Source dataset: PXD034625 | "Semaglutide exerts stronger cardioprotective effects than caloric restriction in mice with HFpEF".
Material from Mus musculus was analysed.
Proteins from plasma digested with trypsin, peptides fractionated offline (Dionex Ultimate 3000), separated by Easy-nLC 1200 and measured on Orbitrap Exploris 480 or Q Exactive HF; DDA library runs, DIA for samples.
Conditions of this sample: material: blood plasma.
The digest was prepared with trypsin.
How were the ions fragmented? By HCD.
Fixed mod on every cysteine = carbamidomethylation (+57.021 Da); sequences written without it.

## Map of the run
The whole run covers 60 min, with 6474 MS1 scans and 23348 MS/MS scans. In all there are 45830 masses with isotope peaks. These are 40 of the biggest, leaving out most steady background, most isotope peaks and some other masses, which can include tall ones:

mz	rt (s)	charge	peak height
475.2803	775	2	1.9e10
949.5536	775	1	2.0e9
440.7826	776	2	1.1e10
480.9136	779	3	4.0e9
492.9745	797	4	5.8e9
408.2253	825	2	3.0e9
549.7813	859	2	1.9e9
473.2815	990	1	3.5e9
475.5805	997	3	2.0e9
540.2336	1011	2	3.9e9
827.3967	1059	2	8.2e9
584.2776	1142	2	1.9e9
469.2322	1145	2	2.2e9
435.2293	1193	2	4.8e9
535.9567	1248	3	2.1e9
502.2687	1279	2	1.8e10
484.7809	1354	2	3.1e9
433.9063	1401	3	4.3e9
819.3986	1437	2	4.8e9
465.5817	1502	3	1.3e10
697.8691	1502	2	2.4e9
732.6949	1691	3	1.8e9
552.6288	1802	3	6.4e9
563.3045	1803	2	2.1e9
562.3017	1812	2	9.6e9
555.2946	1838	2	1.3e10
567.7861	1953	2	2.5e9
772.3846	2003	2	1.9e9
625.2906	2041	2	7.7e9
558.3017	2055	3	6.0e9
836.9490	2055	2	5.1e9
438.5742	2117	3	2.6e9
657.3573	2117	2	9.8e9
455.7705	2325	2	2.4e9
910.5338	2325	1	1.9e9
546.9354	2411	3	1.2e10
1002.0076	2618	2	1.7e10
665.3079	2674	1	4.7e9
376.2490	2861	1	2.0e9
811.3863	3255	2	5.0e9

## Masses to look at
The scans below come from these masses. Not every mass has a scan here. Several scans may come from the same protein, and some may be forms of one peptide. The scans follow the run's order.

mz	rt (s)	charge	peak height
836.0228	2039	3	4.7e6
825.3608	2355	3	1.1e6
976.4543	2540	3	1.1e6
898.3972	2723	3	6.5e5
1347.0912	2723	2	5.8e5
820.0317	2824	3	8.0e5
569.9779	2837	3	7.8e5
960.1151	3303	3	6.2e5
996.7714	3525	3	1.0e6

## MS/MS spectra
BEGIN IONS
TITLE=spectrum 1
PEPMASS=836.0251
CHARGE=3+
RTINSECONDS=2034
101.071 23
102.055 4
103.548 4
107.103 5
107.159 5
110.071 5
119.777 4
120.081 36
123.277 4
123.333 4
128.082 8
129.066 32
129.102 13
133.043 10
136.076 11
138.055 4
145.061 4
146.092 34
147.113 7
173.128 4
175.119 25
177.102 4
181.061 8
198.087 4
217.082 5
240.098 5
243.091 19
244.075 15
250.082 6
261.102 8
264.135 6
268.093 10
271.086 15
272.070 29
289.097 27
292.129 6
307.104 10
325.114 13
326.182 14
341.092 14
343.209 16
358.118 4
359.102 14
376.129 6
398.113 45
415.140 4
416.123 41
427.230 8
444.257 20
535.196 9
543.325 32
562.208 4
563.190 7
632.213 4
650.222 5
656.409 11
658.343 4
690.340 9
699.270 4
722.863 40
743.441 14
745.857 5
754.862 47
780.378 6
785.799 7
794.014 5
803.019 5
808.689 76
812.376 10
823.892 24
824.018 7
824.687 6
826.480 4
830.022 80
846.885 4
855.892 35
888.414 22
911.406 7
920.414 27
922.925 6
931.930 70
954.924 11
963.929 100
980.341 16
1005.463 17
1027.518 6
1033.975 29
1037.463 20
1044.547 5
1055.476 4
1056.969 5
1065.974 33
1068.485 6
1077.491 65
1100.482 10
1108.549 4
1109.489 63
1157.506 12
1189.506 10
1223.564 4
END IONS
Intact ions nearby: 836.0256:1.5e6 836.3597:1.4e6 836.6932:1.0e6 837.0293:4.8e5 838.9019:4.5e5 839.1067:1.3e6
Peak labels:
m/z 175.119: y1 +R
m/z 343.209: y3 +PA
m/z 444.257: y4 +T
m/z 543.325: y5 +V
m/z 656.409: y6 +I
m/z 743.441: y7 +S
m/z 1108.549: y9 +W[Dioxidation]M[Oxidation]
m/z 1223.564: y10 +D
m/z 690.340: y11²⁺ +R
m/z 754.862: y12²⁺ +E
m/z 812.376: y13²⁺ +D
m/z 855.892: y14²⁺ +S
m/z 920.414: y15²⁺ +E
m/z 963.929: y16²⁺ +S
m/z 1037.463: y17²⁺ +F
m/z 1065.974: y18²⁺ +G
m/z 1109.489: y19²⁺ +S
m/z 1189.506: y20²⁺ +C
m/z 289.097: b2 +QC
m/z 376.129: b3 +S
m/z 326.182: y3-NH3
m/z 427.230: y4-NH3
m/z 826.480: y8-CH4SO
m/z 1044.547: y9-CH4SO
m/z 658.343: y11-CH4SO²⁺
m/z 722.863: y12-CH4SO²⁺
m/z 745.857: y12-H2O²⁺
m/z 780.378: y13-CH4SO²⁺
m/z 823.892: y14-CH4SO²⁺
m/z 846.885: y14-H2O²⁺
m/z 888.414: y15-CH4SO²⁺
m/z 911.406: y15-H2O²⁺
m/z 931.930: y16-CH4SO²⁺
m/z 954.924: y16-H2O²⁺
m/z 1005.463: y17-CH4SO²⁺
m/z 1033.975: y18-CH4SO²⁺
m/z 1056.969: y18-H2O²⁺
m/z 1077.491: y19-CH4SO²⁺
m/z 1100.482: y19-H2O²⁺
m/z 1157.506: y20-CH4SO²⁺
m/z 271.086: b2-H2O
m/z 272.070: b2-NH3
m/z 358.118: b3-H2O
m/z 359.102: b3-NH3
m/z 415.140: b4-H2O
m/z 416.123: b4-NH3
m/z 562.208: b5-H2O
m/z 563.190: b5-NH3
m/z 650.222: b6-NH3
m/z 980.341: b9-H2O
m/z 101.071: a1
m/z 261.102: a2
m/z 830.022: parent-H2O³⁺
m/z 145.061: SG internal
m/z 217.082: SE internal
m/z 292.129: SGF internal
m/z 102.055: immonium E
m/z 120.081: immonium F
m/z 133.043: immonium C(cam)
Best match: QCSGFSESDERDW[Dioxidation]M[Oxidation]SIVTPAR, probability 90%
Source protein: Uromodulin (Umod, Q91X17)

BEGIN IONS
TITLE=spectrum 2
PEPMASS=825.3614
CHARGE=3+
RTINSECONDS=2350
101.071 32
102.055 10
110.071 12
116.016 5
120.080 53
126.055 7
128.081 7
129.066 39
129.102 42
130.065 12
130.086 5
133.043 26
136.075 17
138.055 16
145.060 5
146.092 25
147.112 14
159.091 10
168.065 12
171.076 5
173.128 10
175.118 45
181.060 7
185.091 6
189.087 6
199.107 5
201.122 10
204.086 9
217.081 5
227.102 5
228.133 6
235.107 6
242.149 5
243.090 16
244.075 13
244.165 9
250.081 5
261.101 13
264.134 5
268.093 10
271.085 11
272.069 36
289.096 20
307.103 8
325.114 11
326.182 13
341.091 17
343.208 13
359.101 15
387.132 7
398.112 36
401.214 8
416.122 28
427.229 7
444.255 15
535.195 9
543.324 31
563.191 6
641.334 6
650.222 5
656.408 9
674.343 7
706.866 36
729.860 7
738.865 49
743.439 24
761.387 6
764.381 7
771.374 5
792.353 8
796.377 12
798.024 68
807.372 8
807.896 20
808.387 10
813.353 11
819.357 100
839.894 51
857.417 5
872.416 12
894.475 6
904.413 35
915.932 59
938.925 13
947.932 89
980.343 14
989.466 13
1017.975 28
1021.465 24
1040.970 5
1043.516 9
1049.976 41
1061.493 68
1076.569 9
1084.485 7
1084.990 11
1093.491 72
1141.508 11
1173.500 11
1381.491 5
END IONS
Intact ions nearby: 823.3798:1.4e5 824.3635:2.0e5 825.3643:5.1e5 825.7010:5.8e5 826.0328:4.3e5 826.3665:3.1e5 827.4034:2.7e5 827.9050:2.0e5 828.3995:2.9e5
Against scan 1, this peptide measures about 31.99 Da lighter. Shared peaks include scan 1's b2, y1, y3, y4, y5, y6 and y7. Moved by the same mass, divided by the ion's charge: scan 1's y11²⁺ to 674.343, y12²⁺ to 738.865, y13²⁺ to 796.377, y14²⁺ to 839.894, y15²⁺ to 904.413.
Peak labels:
m/z 175.118: y1 +R
m/z 343.208: y3 +PA
m/z 444.255: y4 +T
m/z 543.324: y5 +V
m/z 656.408: y6 +I
m/z 743.439: y7 +S
m/z 674.343: y11²⁺
m/z 738.865: y12²⁺ +E
m/z 796.377: y13²⁺ +D
m/z 839.894: y14²⁺ +S
m/z 904.413: y15²⁺ +E
m/z 947.932: y16²⁺ +S
m/z 1021.465: y17²⁺ +F
m/z 1049.976: y18²⁺ +G
m/z 1093.491: y19²⁺ +S
m/z 1173.500: y20²⁺ +C
m/z 289.096: b2 +QC
m/z 326.182: y3-NH3
m/z 427.229: y4-NH3
m/z 706.866: y12-CH4SO²⁺
m/z 729.860: y12-H2O²⁺
m/z 764.381: y13-CH4SO²⁺
m/z 807.896: y14-CH4SO²⁺
m/z 872.416: y15-CH4SO²⁺
m/z 915.932: y16-CH4SO²⁺
m/z 938.925: y16-H2O²⁺
m/z 989.466: y17-CH4SO²⁺
m/z 1017.975: y18-CH4SO²⁺
m/z 1040.970: y18-H2O²⁺
m/z 1061.493: y19-CH4SO²⁺
m/z 1084.485: y19-H2O²⁺
m/z 1141.508: y20-CH4SO²⁺
m/z 271.085: b2-H2O
m/z 272.069: b2-NH3
m/z 359.101: b3-NH3
m/z 416.122: b4-NH3
m/z 563.191: b5-NH3
m/z 650.222: b6-NH3
m/z 980.343: b9-H2O
m/z 1381.491: b12-NH3
m/z 101.071: a1
m/z 261.101: a2
m/z 819.357: parent-H2O³⁺
m/z 145.060: SG internal
m/z 173.128: SI-CO internal
m/z 189.087: SE-CO internal
m/z 199.107: TP internal
m/z 201.122: SI internal
m/z 217.081: SE internal
m/z 235.107: FS internal
m/z 102.055: immonium E
m/z 120.080: immonium F
m/z 133.043: immonium C(cam)
m/z 159.091: immonium W
m/z 1084.990: y19-H2O²⁺ 13C
Best match: QCSGFSESDERDWM[Oxidation]SIVTPAR, probability 99%
Source protein: Uromodulin (Umod, Q91X17)

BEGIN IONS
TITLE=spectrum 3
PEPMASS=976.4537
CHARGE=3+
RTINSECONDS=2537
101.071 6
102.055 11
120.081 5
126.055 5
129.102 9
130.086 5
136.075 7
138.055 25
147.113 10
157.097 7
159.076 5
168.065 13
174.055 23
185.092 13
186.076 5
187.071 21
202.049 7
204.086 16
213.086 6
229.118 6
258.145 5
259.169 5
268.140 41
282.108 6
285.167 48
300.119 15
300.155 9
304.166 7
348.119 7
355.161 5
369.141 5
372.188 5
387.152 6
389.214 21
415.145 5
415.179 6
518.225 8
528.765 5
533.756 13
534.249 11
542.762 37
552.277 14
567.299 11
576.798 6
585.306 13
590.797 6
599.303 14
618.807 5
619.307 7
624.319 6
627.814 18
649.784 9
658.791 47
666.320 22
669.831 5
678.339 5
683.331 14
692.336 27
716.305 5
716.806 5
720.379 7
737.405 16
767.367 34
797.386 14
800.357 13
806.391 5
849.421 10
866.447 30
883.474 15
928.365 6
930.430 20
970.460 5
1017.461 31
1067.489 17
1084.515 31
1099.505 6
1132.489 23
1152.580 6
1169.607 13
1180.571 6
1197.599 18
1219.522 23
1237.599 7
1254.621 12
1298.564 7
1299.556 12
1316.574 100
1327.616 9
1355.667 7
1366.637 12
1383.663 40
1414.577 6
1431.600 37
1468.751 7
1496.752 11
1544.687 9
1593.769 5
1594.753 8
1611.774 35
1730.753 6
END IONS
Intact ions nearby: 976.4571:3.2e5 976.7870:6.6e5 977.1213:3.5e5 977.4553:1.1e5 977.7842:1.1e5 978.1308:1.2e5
Peak labels:
m/z 147.113: y1 +K
m/z 389.214: y3 +NQ
m/z 552.277: y4 +Y
m/z 666.320: y5 +N
m/z 767.367: y6 +T
m/z 930.430: y7 +Y
m/z 1017.461: y8 +S
m/z 1132.489: y9 +D
m/z 1219.522: y10 +S
m/z 1316.574: y11 +P
m/z 658.791: y11²⁺
m/z 1431.600: y12 +D
m/z 716.305: y12²⁺
m/z 1544.687: y13 +I
m/z 1730.753: y15 +GE
m/z 285.167: b2 +QR
m/z 567.299: b5 +PGQ
m/z 624.319: b6 +G
m/z 737.405: b7 +L
m/z 866.447: b8 +E
m/z 1084.515: b9 +W[Dioxidation]
m/z 542.762: b9²⁺
m/z 1197.599: b10 +I
m/z 599.303: b10²⁺
m/z 1254.621: b11 +G
m/z 627.814: b11²⁺
m/z 1383.663: b12 +E
m/z 692.336: b12²⁺
m/z 1496.752: b13 +I
m/z 1611.774: b14 +D
m/z 806.391: b14²⁺
m/z 129.102: y1-H2O
m/z 130.086: y1-NH3
m/z 258.145: y2-NH3
m/z 372.188: y3-NH3
m/z 1298.564: y11-H2O
m/z 1299.556: y11-NH3
m/z 649.784: y11-H2O²⁺
m/z 1414.577: y12-NH3
m/z 268.140: b2-NH3
m/z 720.379: b7-NH3
m/z 849.421: b8-NH3
m/z 1067.489: b9-NH3
m/z 533.756: b9-H2O²⁺
m/z 534.249: b9-NH3²⁺
m/z 1180.571: b10-NH3
m/z 1237.599: b11-NH3
m/z 618.807: b11-H2O²⁺
m/z 619.307: b11-NH3²⁺
m/z 1366.637: b12-NH3
m/z 683.331: b12-H2O²⁺
m/z 1593.769: b14-H2O
m/z 1594.753: b14-NH3
m/z 797.386: b14-H2O²⁺
m/z 101.071: a1
m/z 1169.607: a10
m/z 1355.667: a12
m/z 1468.751: a13
m/z 157.097: PS-CO internal
m/z 159.076: GE-CO internal
m/z 185.092: PS internal
m/z 187.071: GE internal
m/z 213.086: DP internal
m/z 229.118: ID internal
m/z 282.108: DPS-H2O internal
m/z 300.119: DPS internal
m/z 300.155: GLE internal
m/z 348.119: EW[Dioxidation] internal
m/z 387.152: PSDS internal
m/z 415.145: DPSD internal
m/z 415.179: GEID internal
m/z 518.225: GLEW[Dioxidation] internal
m/z 102.055: immonium E
m/z 136.075: immonium Y
m/z 716.806: y12²⁺ 13C
Best match: QRPGQGLEW[Dioxidation]IGEIDPSDSYTNYNQK, probability 90%
Source protein: Immunoglobulin heavy variable 1-69 (Ighv1-69, A0A0G2JFS5)

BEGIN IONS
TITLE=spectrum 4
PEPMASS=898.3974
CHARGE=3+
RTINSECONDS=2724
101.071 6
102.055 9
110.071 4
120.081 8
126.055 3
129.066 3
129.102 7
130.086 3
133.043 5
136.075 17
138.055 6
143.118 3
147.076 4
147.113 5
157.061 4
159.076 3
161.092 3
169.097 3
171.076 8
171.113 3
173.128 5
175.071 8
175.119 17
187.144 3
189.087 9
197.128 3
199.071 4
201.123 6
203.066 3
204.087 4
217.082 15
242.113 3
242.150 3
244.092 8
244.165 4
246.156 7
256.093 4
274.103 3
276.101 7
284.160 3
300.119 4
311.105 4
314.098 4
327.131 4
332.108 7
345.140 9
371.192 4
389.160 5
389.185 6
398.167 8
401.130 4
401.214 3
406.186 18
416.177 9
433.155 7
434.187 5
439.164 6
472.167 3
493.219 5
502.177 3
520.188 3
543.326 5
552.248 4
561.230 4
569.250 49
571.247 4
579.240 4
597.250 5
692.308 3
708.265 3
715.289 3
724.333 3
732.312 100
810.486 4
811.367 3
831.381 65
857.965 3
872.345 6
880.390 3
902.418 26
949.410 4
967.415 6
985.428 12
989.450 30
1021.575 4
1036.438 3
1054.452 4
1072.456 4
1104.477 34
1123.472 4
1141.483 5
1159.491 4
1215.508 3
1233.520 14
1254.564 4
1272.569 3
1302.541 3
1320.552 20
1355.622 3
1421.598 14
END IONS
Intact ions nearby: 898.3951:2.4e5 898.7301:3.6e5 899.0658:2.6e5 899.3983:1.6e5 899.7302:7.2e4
Peak labels:
m/z 175.119: y1 +R
m/z 246.156: y2 +A
m/z 406.186: y3 +C
m/z 569.250: y4 +Y
m/z 732.312: y5 +Y
m/z 831.381: y6 +V
m/z 902.418: y7 +A
m/z 989.450: y8 +S
m/z 1104.477: y9 +D
m/z 1233.520: y10 +E
m/z 1320.552: y11 +S
m/z 1421.598: y12 +T
m/z 811.367: y14²⁺ +SL
m/z 175.071: b2 +SS
m/z 434.187: b5 +STA
m/z 597.250: b6 +Y
m/z 872.345: b8 +M[Oxidation]Q
m/z 985.428: b9 +L
m/z 1072.456: b10 +S
m/z 1159.491: b11 +S
m/z 1272.569: b12 +L
m/z 389.160: y3-NH3
m/z 715.289: y5-NH3
m/z 1215.508: y10-H2O
m/z 1302.541: y11-H2O
m/z 157.061: b2-H2O
m/z 244.092: b3-H2O
m/z 345.140: b4-H2O
m/z 416.177: b5-H2O
m/z 579.240: b6-H2O
m/z 967.415: b9-H2O
m/z 1054.452: b10-H2O
m/z 1141.483: b11-H2O
m/z 1254.564: b12-H2O
m/z 1355.622: b13-H2O
m/z 147.076: a2
m/z 143.118: AV-CO internal
m/z 159.076: SA internal
m/z 161.092: ST-CO internal
m/z 171.076: ST-H2O internal
m/z 171.113: AV internal
m/z 173.128: LS-CO internal
m/z 189.087: ST internal
m/z 199.071: SE-H2O internal
m/z 201.123: LS internal
m/z 203.066: DS internal
m/z 217.082: SE internal
m/z 242.150: QL internal
m/z 256.093: DSA-H2O internal
m/z 274.103: DSA internal
m/z 276.101: M[Oxidation]Q internal
m/z 311.105: YM[Oxidation] internal
m/z 314.098: SED-H2O internal
m/z 327.131: YY internal
m/z 332.108: SED internal
m/z 389.185: M[Oxidation]QL internal
m/z 433.155: TSED internal
m/z 439.164: YM[Oxidation]Q internal
m/z 552.248: YM[Oxidation]QL internal
m/z 101.071: immonium Q
m/z 102.055: immonium E
m/z 133.043: immonium C(cam)
m/z 136.075: immonium Y
Best match: SSSTAYM[Oxidation]QLSSLTSEDSAVYYCAR, probability 99%
Source protein: Immunoglobulin heavy variable 1-69 (Ighv1-69, A0A0G2JFS5)

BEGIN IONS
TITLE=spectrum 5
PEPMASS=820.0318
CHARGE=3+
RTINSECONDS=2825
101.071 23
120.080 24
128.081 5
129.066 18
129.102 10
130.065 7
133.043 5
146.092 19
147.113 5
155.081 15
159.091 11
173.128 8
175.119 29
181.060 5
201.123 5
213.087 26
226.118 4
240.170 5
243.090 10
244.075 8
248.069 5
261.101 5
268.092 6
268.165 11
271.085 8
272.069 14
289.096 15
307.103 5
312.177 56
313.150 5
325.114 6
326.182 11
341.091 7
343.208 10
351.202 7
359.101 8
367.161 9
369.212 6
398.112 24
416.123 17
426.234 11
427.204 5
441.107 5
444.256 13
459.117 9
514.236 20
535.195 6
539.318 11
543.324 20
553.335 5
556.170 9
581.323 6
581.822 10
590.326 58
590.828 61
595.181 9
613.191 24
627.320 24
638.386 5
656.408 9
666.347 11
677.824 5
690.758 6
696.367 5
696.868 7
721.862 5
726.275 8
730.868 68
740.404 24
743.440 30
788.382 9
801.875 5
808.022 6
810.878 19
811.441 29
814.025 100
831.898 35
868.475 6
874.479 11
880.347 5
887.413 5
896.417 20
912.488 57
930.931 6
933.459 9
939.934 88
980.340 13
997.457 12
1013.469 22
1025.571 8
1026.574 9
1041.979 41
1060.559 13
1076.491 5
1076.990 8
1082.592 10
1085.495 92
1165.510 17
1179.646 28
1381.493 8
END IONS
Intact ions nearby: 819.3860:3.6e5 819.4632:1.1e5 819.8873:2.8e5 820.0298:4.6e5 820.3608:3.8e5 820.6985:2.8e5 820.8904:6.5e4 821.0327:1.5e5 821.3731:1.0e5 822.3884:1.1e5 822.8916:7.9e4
Compared with scan 2, this peptide measures about 15.99 Da lighter. Shared peaks include that scan's b2, y1, y3, y4, y5, y6 and y7. Moved by the same mass, divided by the ion's charge: that scan's y11²⁺ to 666.347, y12²⁺ to 730.868, y13²⁺ to 788.382, y14²⁺ to 831.898, y15²⁺ to 896.417.
Peak labels:
m/z 175.119: y1 +R
m/z 343.208: y3 +PA
m/z 444.256: y4 +T
m/z 543.324: y5 +V
m/z 656.408: y6 +I
m/z 743.440: y7 +S
m/z 874.479: y8 +M
m/z 1060.559: y9 +W
m/z 666.347: y11²⁺ +RD
m/z 730.868: y12²⁺ +E
m/z 788.382: y13²⁺ +D
m/z 831.898: y14²⁺ +S
m/z 896.417: y15²⁺ +E
m/z 939.934: y16²⁺ +S
m/z 1013.469: y17²⁺ +F
m/z 1041.979: y18²⁺ +G
m/z 1085.495: y19²⁺ +S
m/z 1165.510: y20²⁺ +C
m/z 289.096: b2 +QC
m/z 326.182: y3-NH3
m/z 721.862: y12-H2O²⁺
m/z 887.413: y15-H2O²⁺
m/z 930.931: y16-H2O²⁺
m/z 1076.491: y19-H2O²⁺
m/z 1076.990: y19-NH3²⁺
m/z 271.085: b2-H2O
m/z 272.069: b2-NH3
m/z 359.101: b3-NH3
m/z 416.123: b4-NH3
m/z 980.340: b9-H2O
m/z 1381.493: b12-NH3
m/z 690.758: b12-H2O²⁺
m/z 101.071: a1
m/z 261.101: a2
m/z 814.025: parent-H2O³⁺
m/z 173.128: SI-CO internal
m/z 201.123: SI internal
m/z 248.069: CS internal
m/z 369.212: VTPA internal
m/z 120.080: immonium F
m/z 133.043: immonium C(cam)
m/z 159.091: immonium W
Best match: QCSGFSESDERDWMSIVTPAR, probability 99%
Source protein: Uromodulin (Umod, Q91X17)

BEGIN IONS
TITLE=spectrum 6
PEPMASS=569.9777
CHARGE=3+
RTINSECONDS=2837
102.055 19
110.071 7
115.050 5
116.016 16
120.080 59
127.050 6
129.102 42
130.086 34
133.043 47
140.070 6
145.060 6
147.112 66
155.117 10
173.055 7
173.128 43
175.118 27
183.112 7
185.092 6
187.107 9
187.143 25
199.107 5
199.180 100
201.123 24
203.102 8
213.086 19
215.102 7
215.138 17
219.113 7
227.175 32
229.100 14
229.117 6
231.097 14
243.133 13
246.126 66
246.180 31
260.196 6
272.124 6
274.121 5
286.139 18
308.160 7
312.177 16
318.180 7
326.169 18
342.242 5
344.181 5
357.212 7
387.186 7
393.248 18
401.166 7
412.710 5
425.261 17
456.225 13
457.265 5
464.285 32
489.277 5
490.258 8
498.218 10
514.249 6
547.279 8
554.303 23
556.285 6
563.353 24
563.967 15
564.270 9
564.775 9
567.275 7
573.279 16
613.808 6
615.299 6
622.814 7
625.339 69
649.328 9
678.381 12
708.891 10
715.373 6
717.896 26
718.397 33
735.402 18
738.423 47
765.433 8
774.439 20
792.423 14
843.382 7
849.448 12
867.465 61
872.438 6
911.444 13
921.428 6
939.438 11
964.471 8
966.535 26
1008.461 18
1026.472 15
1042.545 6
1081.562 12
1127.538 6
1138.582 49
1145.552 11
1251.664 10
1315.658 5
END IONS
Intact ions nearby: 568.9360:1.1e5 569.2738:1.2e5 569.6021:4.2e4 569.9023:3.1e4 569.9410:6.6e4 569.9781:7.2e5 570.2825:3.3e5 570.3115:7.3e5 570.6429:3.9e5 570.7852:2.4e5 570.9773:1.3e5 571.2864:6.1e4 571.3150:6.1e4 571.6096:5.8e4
Peak labels:
m/z 175.118: y1 +R
m/z 312.177: y2 +H
m/z 425.261: y3 +L
m/z 554.303: y4 +E
m/z 625.339: y5 +A
m/z 738.423: y6 +I
m/z 867.465: y7 +E
m/z 966.535: y8 +V
m/z 1081.562: y9 +D
m/z 1138.582: y10 +G
m/z 1251.664: y11 +L
m/z 227.175: b2 +LL
m/z 457.265: b4 +ET
m/z 849.448: y7-H2O
m/z 199.180: a2
m/z 272.124: GDV internal
m/z 286.139: LGD internal
m/z 326.169: LET-H2O internal
m/z 344.181: LET internal
m/z 387.186: TLGD internal
m/z 401.166: GDVE internal
m/z 102.055: immonium E
m/z 110.071: immonium H
Best match: LLETLGDVEIAELHR, probability 90%
Source protein: Platelet-derived growth factor receptor beta (Pdgfrb, P05622)

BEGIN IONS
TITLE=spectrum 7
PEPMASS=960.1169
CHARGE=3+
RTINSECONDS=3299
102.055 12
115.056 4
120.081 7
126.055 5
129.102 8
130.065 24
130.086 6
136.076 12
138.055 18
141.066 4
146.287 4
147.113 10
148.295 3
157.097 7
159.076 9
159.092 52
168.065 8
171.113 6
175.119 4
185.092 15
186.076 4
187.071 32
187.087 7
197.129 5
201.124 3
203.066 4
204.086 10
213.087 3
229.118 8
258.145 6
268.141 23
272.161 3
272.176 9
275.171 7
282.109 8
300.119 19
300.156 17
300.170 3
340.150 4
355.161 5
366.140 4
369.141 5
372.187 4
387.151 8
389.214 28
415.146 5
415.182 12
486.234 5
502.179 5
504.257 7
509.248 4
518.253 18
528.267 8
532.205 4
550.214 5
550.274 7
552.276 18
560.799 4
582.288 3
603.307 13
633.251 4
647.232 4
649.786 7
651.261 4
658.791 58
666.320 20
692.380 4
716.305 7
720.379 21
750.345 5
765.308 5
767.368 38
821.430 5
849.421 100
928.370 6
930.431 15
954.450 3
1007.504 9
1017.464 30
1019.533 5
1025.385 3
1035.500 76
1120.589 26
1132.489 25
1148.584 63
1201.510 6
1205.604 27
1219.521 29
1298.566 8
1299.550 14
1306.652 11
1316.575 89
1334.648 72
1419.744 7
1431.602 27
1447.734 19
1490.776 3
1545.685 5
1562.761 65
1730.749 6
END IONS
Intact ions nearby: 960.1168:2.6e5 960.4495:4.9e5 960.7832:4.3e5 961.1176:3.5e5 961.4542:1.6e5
Relative to scan 3, the neutral mass is about 49.01 Da lighter. Shared peaks include scan 3's y8, y9, y10, y11, y11²⁺, y12, y12²⁺ and y15. Moved by the same mass, divided by the ion's charge: that scan's b9 to 1035.500, b9²⁺ to 518.253, b10 to 1148.584, b11 to 1205.604, b11²⁺ to 603.307.
Peak labels:
m/z 147.113: y1 +K
m/z 275.171: y2 +Q
m/z 389.214: y3 +N
m/z 552.276: y4 +Y
m/z 666.320: y5 +N
m/z 767.368: y6 +T
m/z 930.431: y7 +Y
m/z 1017.464: y8 +S
m/z 1132.489: y9 +D
m/z 1219.521: y10 +S
m/z 1316.575: y11 +P
m/z 658.791: y11²⁺
m/z 1431.602: y12 +D
m/z 716.305: y12²⁺
m/z 1730.749: y15 +GEI
m/z 268.141: b2 +[Gln->pyro-Glu]-QR
m/z 550.274: b5 +PGQ
m/z 720.379: b7 +GL
m/z 849.421: b8 +E
m/z 1035.500: b9 +W
m/z 518.253: b9²⁺
m/z 1148.584: b10 +I
m/z 1205.604: b11 +G
m/z 603.307: b11²⁺
m/z 1334.648: b12 +E
m/z 1447.734: b13 +I
m/z 1562.761: b14 +D
m/z 129.102: y1-H2O
m/z 130.086: y1-NH3
m/z 258.145: y2-NH3
m/z 372.187: y3-NH3
m/z 750.345: y6-NH3
m/z 1201.510: y10-H2O
m/z 1298.566: y11-H2O
m/z 1299.550: y11-NH3
m/z 649.786: y11-H2O²⁺
m/z 509.248: b9-H2O²⁺
m/z 692.380: a7
m/z 821.430: a8
m/z 1007.504: a9
m/z 1120.589: a10
m/z 1306.652: a12
m/z 1419.744: a13
m/z 157.097: PS-CO internal
m/z 159.076: GE-CO internal
m/z 171.113: GL internal
m/z 185.092: PS internal
m/z 187.071: GE internal
m/z 201.124: ID-CO internal
m/z 203.066: SD internal
m/z 213.087: DP internal
m/z 229.118: ID internal
m/z 272.176: WI-CO internal
m/z 282.109: DPS-H2O internal
m/z 300.119: DPS internal
m/z 300.156: GLE internal
m/z 300.170: WI internal
m/z 387.151: PSDS internal
m/z 415.146: DPSD internal
m/z 415.182: GEID internal
m/z 486.234: GLEW internal
m/z 550.214: PSDSY internal
m/z 582.288: PGQGLE internal
m/z 651.261: PSDSYT internal
m/z 102.055: immonium E
m/z 136.076: immonium Y
m/z 159.092: immonium W
Best match: [Gln->pyro-Glu]-QRPGQGLEWIGEIDPSDSYTNYNQK, probability 99%
Source protein: Immunoglobulin heavy variable 1-69 (Ighv1-69, A0A0G2JFS5)

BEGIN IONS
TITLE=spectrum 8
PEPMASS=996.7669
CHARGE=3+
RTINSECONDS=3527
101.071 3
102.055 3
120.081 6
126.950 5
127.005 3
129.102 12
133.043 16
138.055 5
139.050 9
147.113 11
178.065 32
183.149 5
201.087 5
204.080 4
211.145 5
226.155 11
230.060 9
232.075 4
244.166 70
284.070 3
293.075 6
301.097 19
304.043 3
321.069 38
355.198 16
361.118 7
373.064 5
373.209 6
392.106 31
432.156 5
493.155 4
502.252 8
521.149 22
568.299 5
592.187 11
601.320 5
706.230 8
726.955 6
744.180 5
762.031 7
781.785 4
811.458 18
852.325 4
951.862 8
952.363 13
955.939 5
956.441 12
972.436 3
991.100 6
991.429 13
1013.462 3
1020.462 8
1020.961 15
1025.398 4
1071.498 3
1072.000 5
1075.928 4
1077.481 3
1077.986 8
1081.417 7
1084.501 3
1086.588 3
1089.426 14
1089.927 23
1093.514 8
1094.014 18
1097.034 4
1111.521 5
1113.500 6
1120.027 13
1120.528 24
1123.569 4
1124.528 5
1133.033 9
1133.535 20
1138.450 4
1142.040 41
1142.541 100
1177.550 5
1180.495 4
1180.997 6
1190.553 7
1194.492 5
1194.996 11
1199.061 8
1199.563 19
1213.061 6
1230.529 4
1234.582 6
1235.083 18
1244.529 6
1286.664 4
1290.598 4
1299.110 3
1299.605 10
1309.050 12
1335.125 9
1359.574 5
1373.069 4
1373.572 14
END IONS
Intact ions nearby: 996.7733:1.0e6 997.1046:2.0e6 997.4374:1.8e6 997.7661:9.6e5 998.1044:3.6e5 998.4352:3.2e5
Peak labels: -
Best match: not identified

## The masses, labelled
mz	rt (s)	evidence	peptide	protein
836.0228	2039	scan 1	QCSGFSESDERDW[Dioxidation]M[Oxidation]SIVTPAR	Umod
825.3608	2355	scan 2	QCSGFSESDERDWM[Oxidation]SIVTPAR	Umod
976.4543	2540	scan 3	QRPGQGLEW[Dioxidation]IGEIDPSDSYTNYNQK	Ighv1-69
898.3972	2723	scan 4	SSSTAYM[Oxidation]QLSSLTSEDSAVYYCAR	Ighv1-69
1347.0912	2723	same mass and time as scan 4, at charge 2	SSSTAYM[Oxidation]QLSSLTSEDSAVYYCAR	Ighv1-69
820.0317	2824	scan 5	QCSGFSESDERDWMSIVTPAR	Umod
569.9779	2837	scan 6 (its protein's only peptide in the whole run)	LLETLGDVEIAELHR	Pdgfrb (rests on one peptide)
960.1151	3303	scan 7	[Gln->pyro-Glu]-QRPGQGLEWIGEIDPSDSYTNYNQK	Ighv1-69
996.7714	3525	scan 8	no label	-

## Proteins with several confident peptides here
- Scans 3, 4 and 7: 2 peptides of Immunoglobulin heavy variable 1-69 (Ighv1-69, A0A0G2JFS5). These scans cover residues 58-82 and 94-117 of its 117 residues.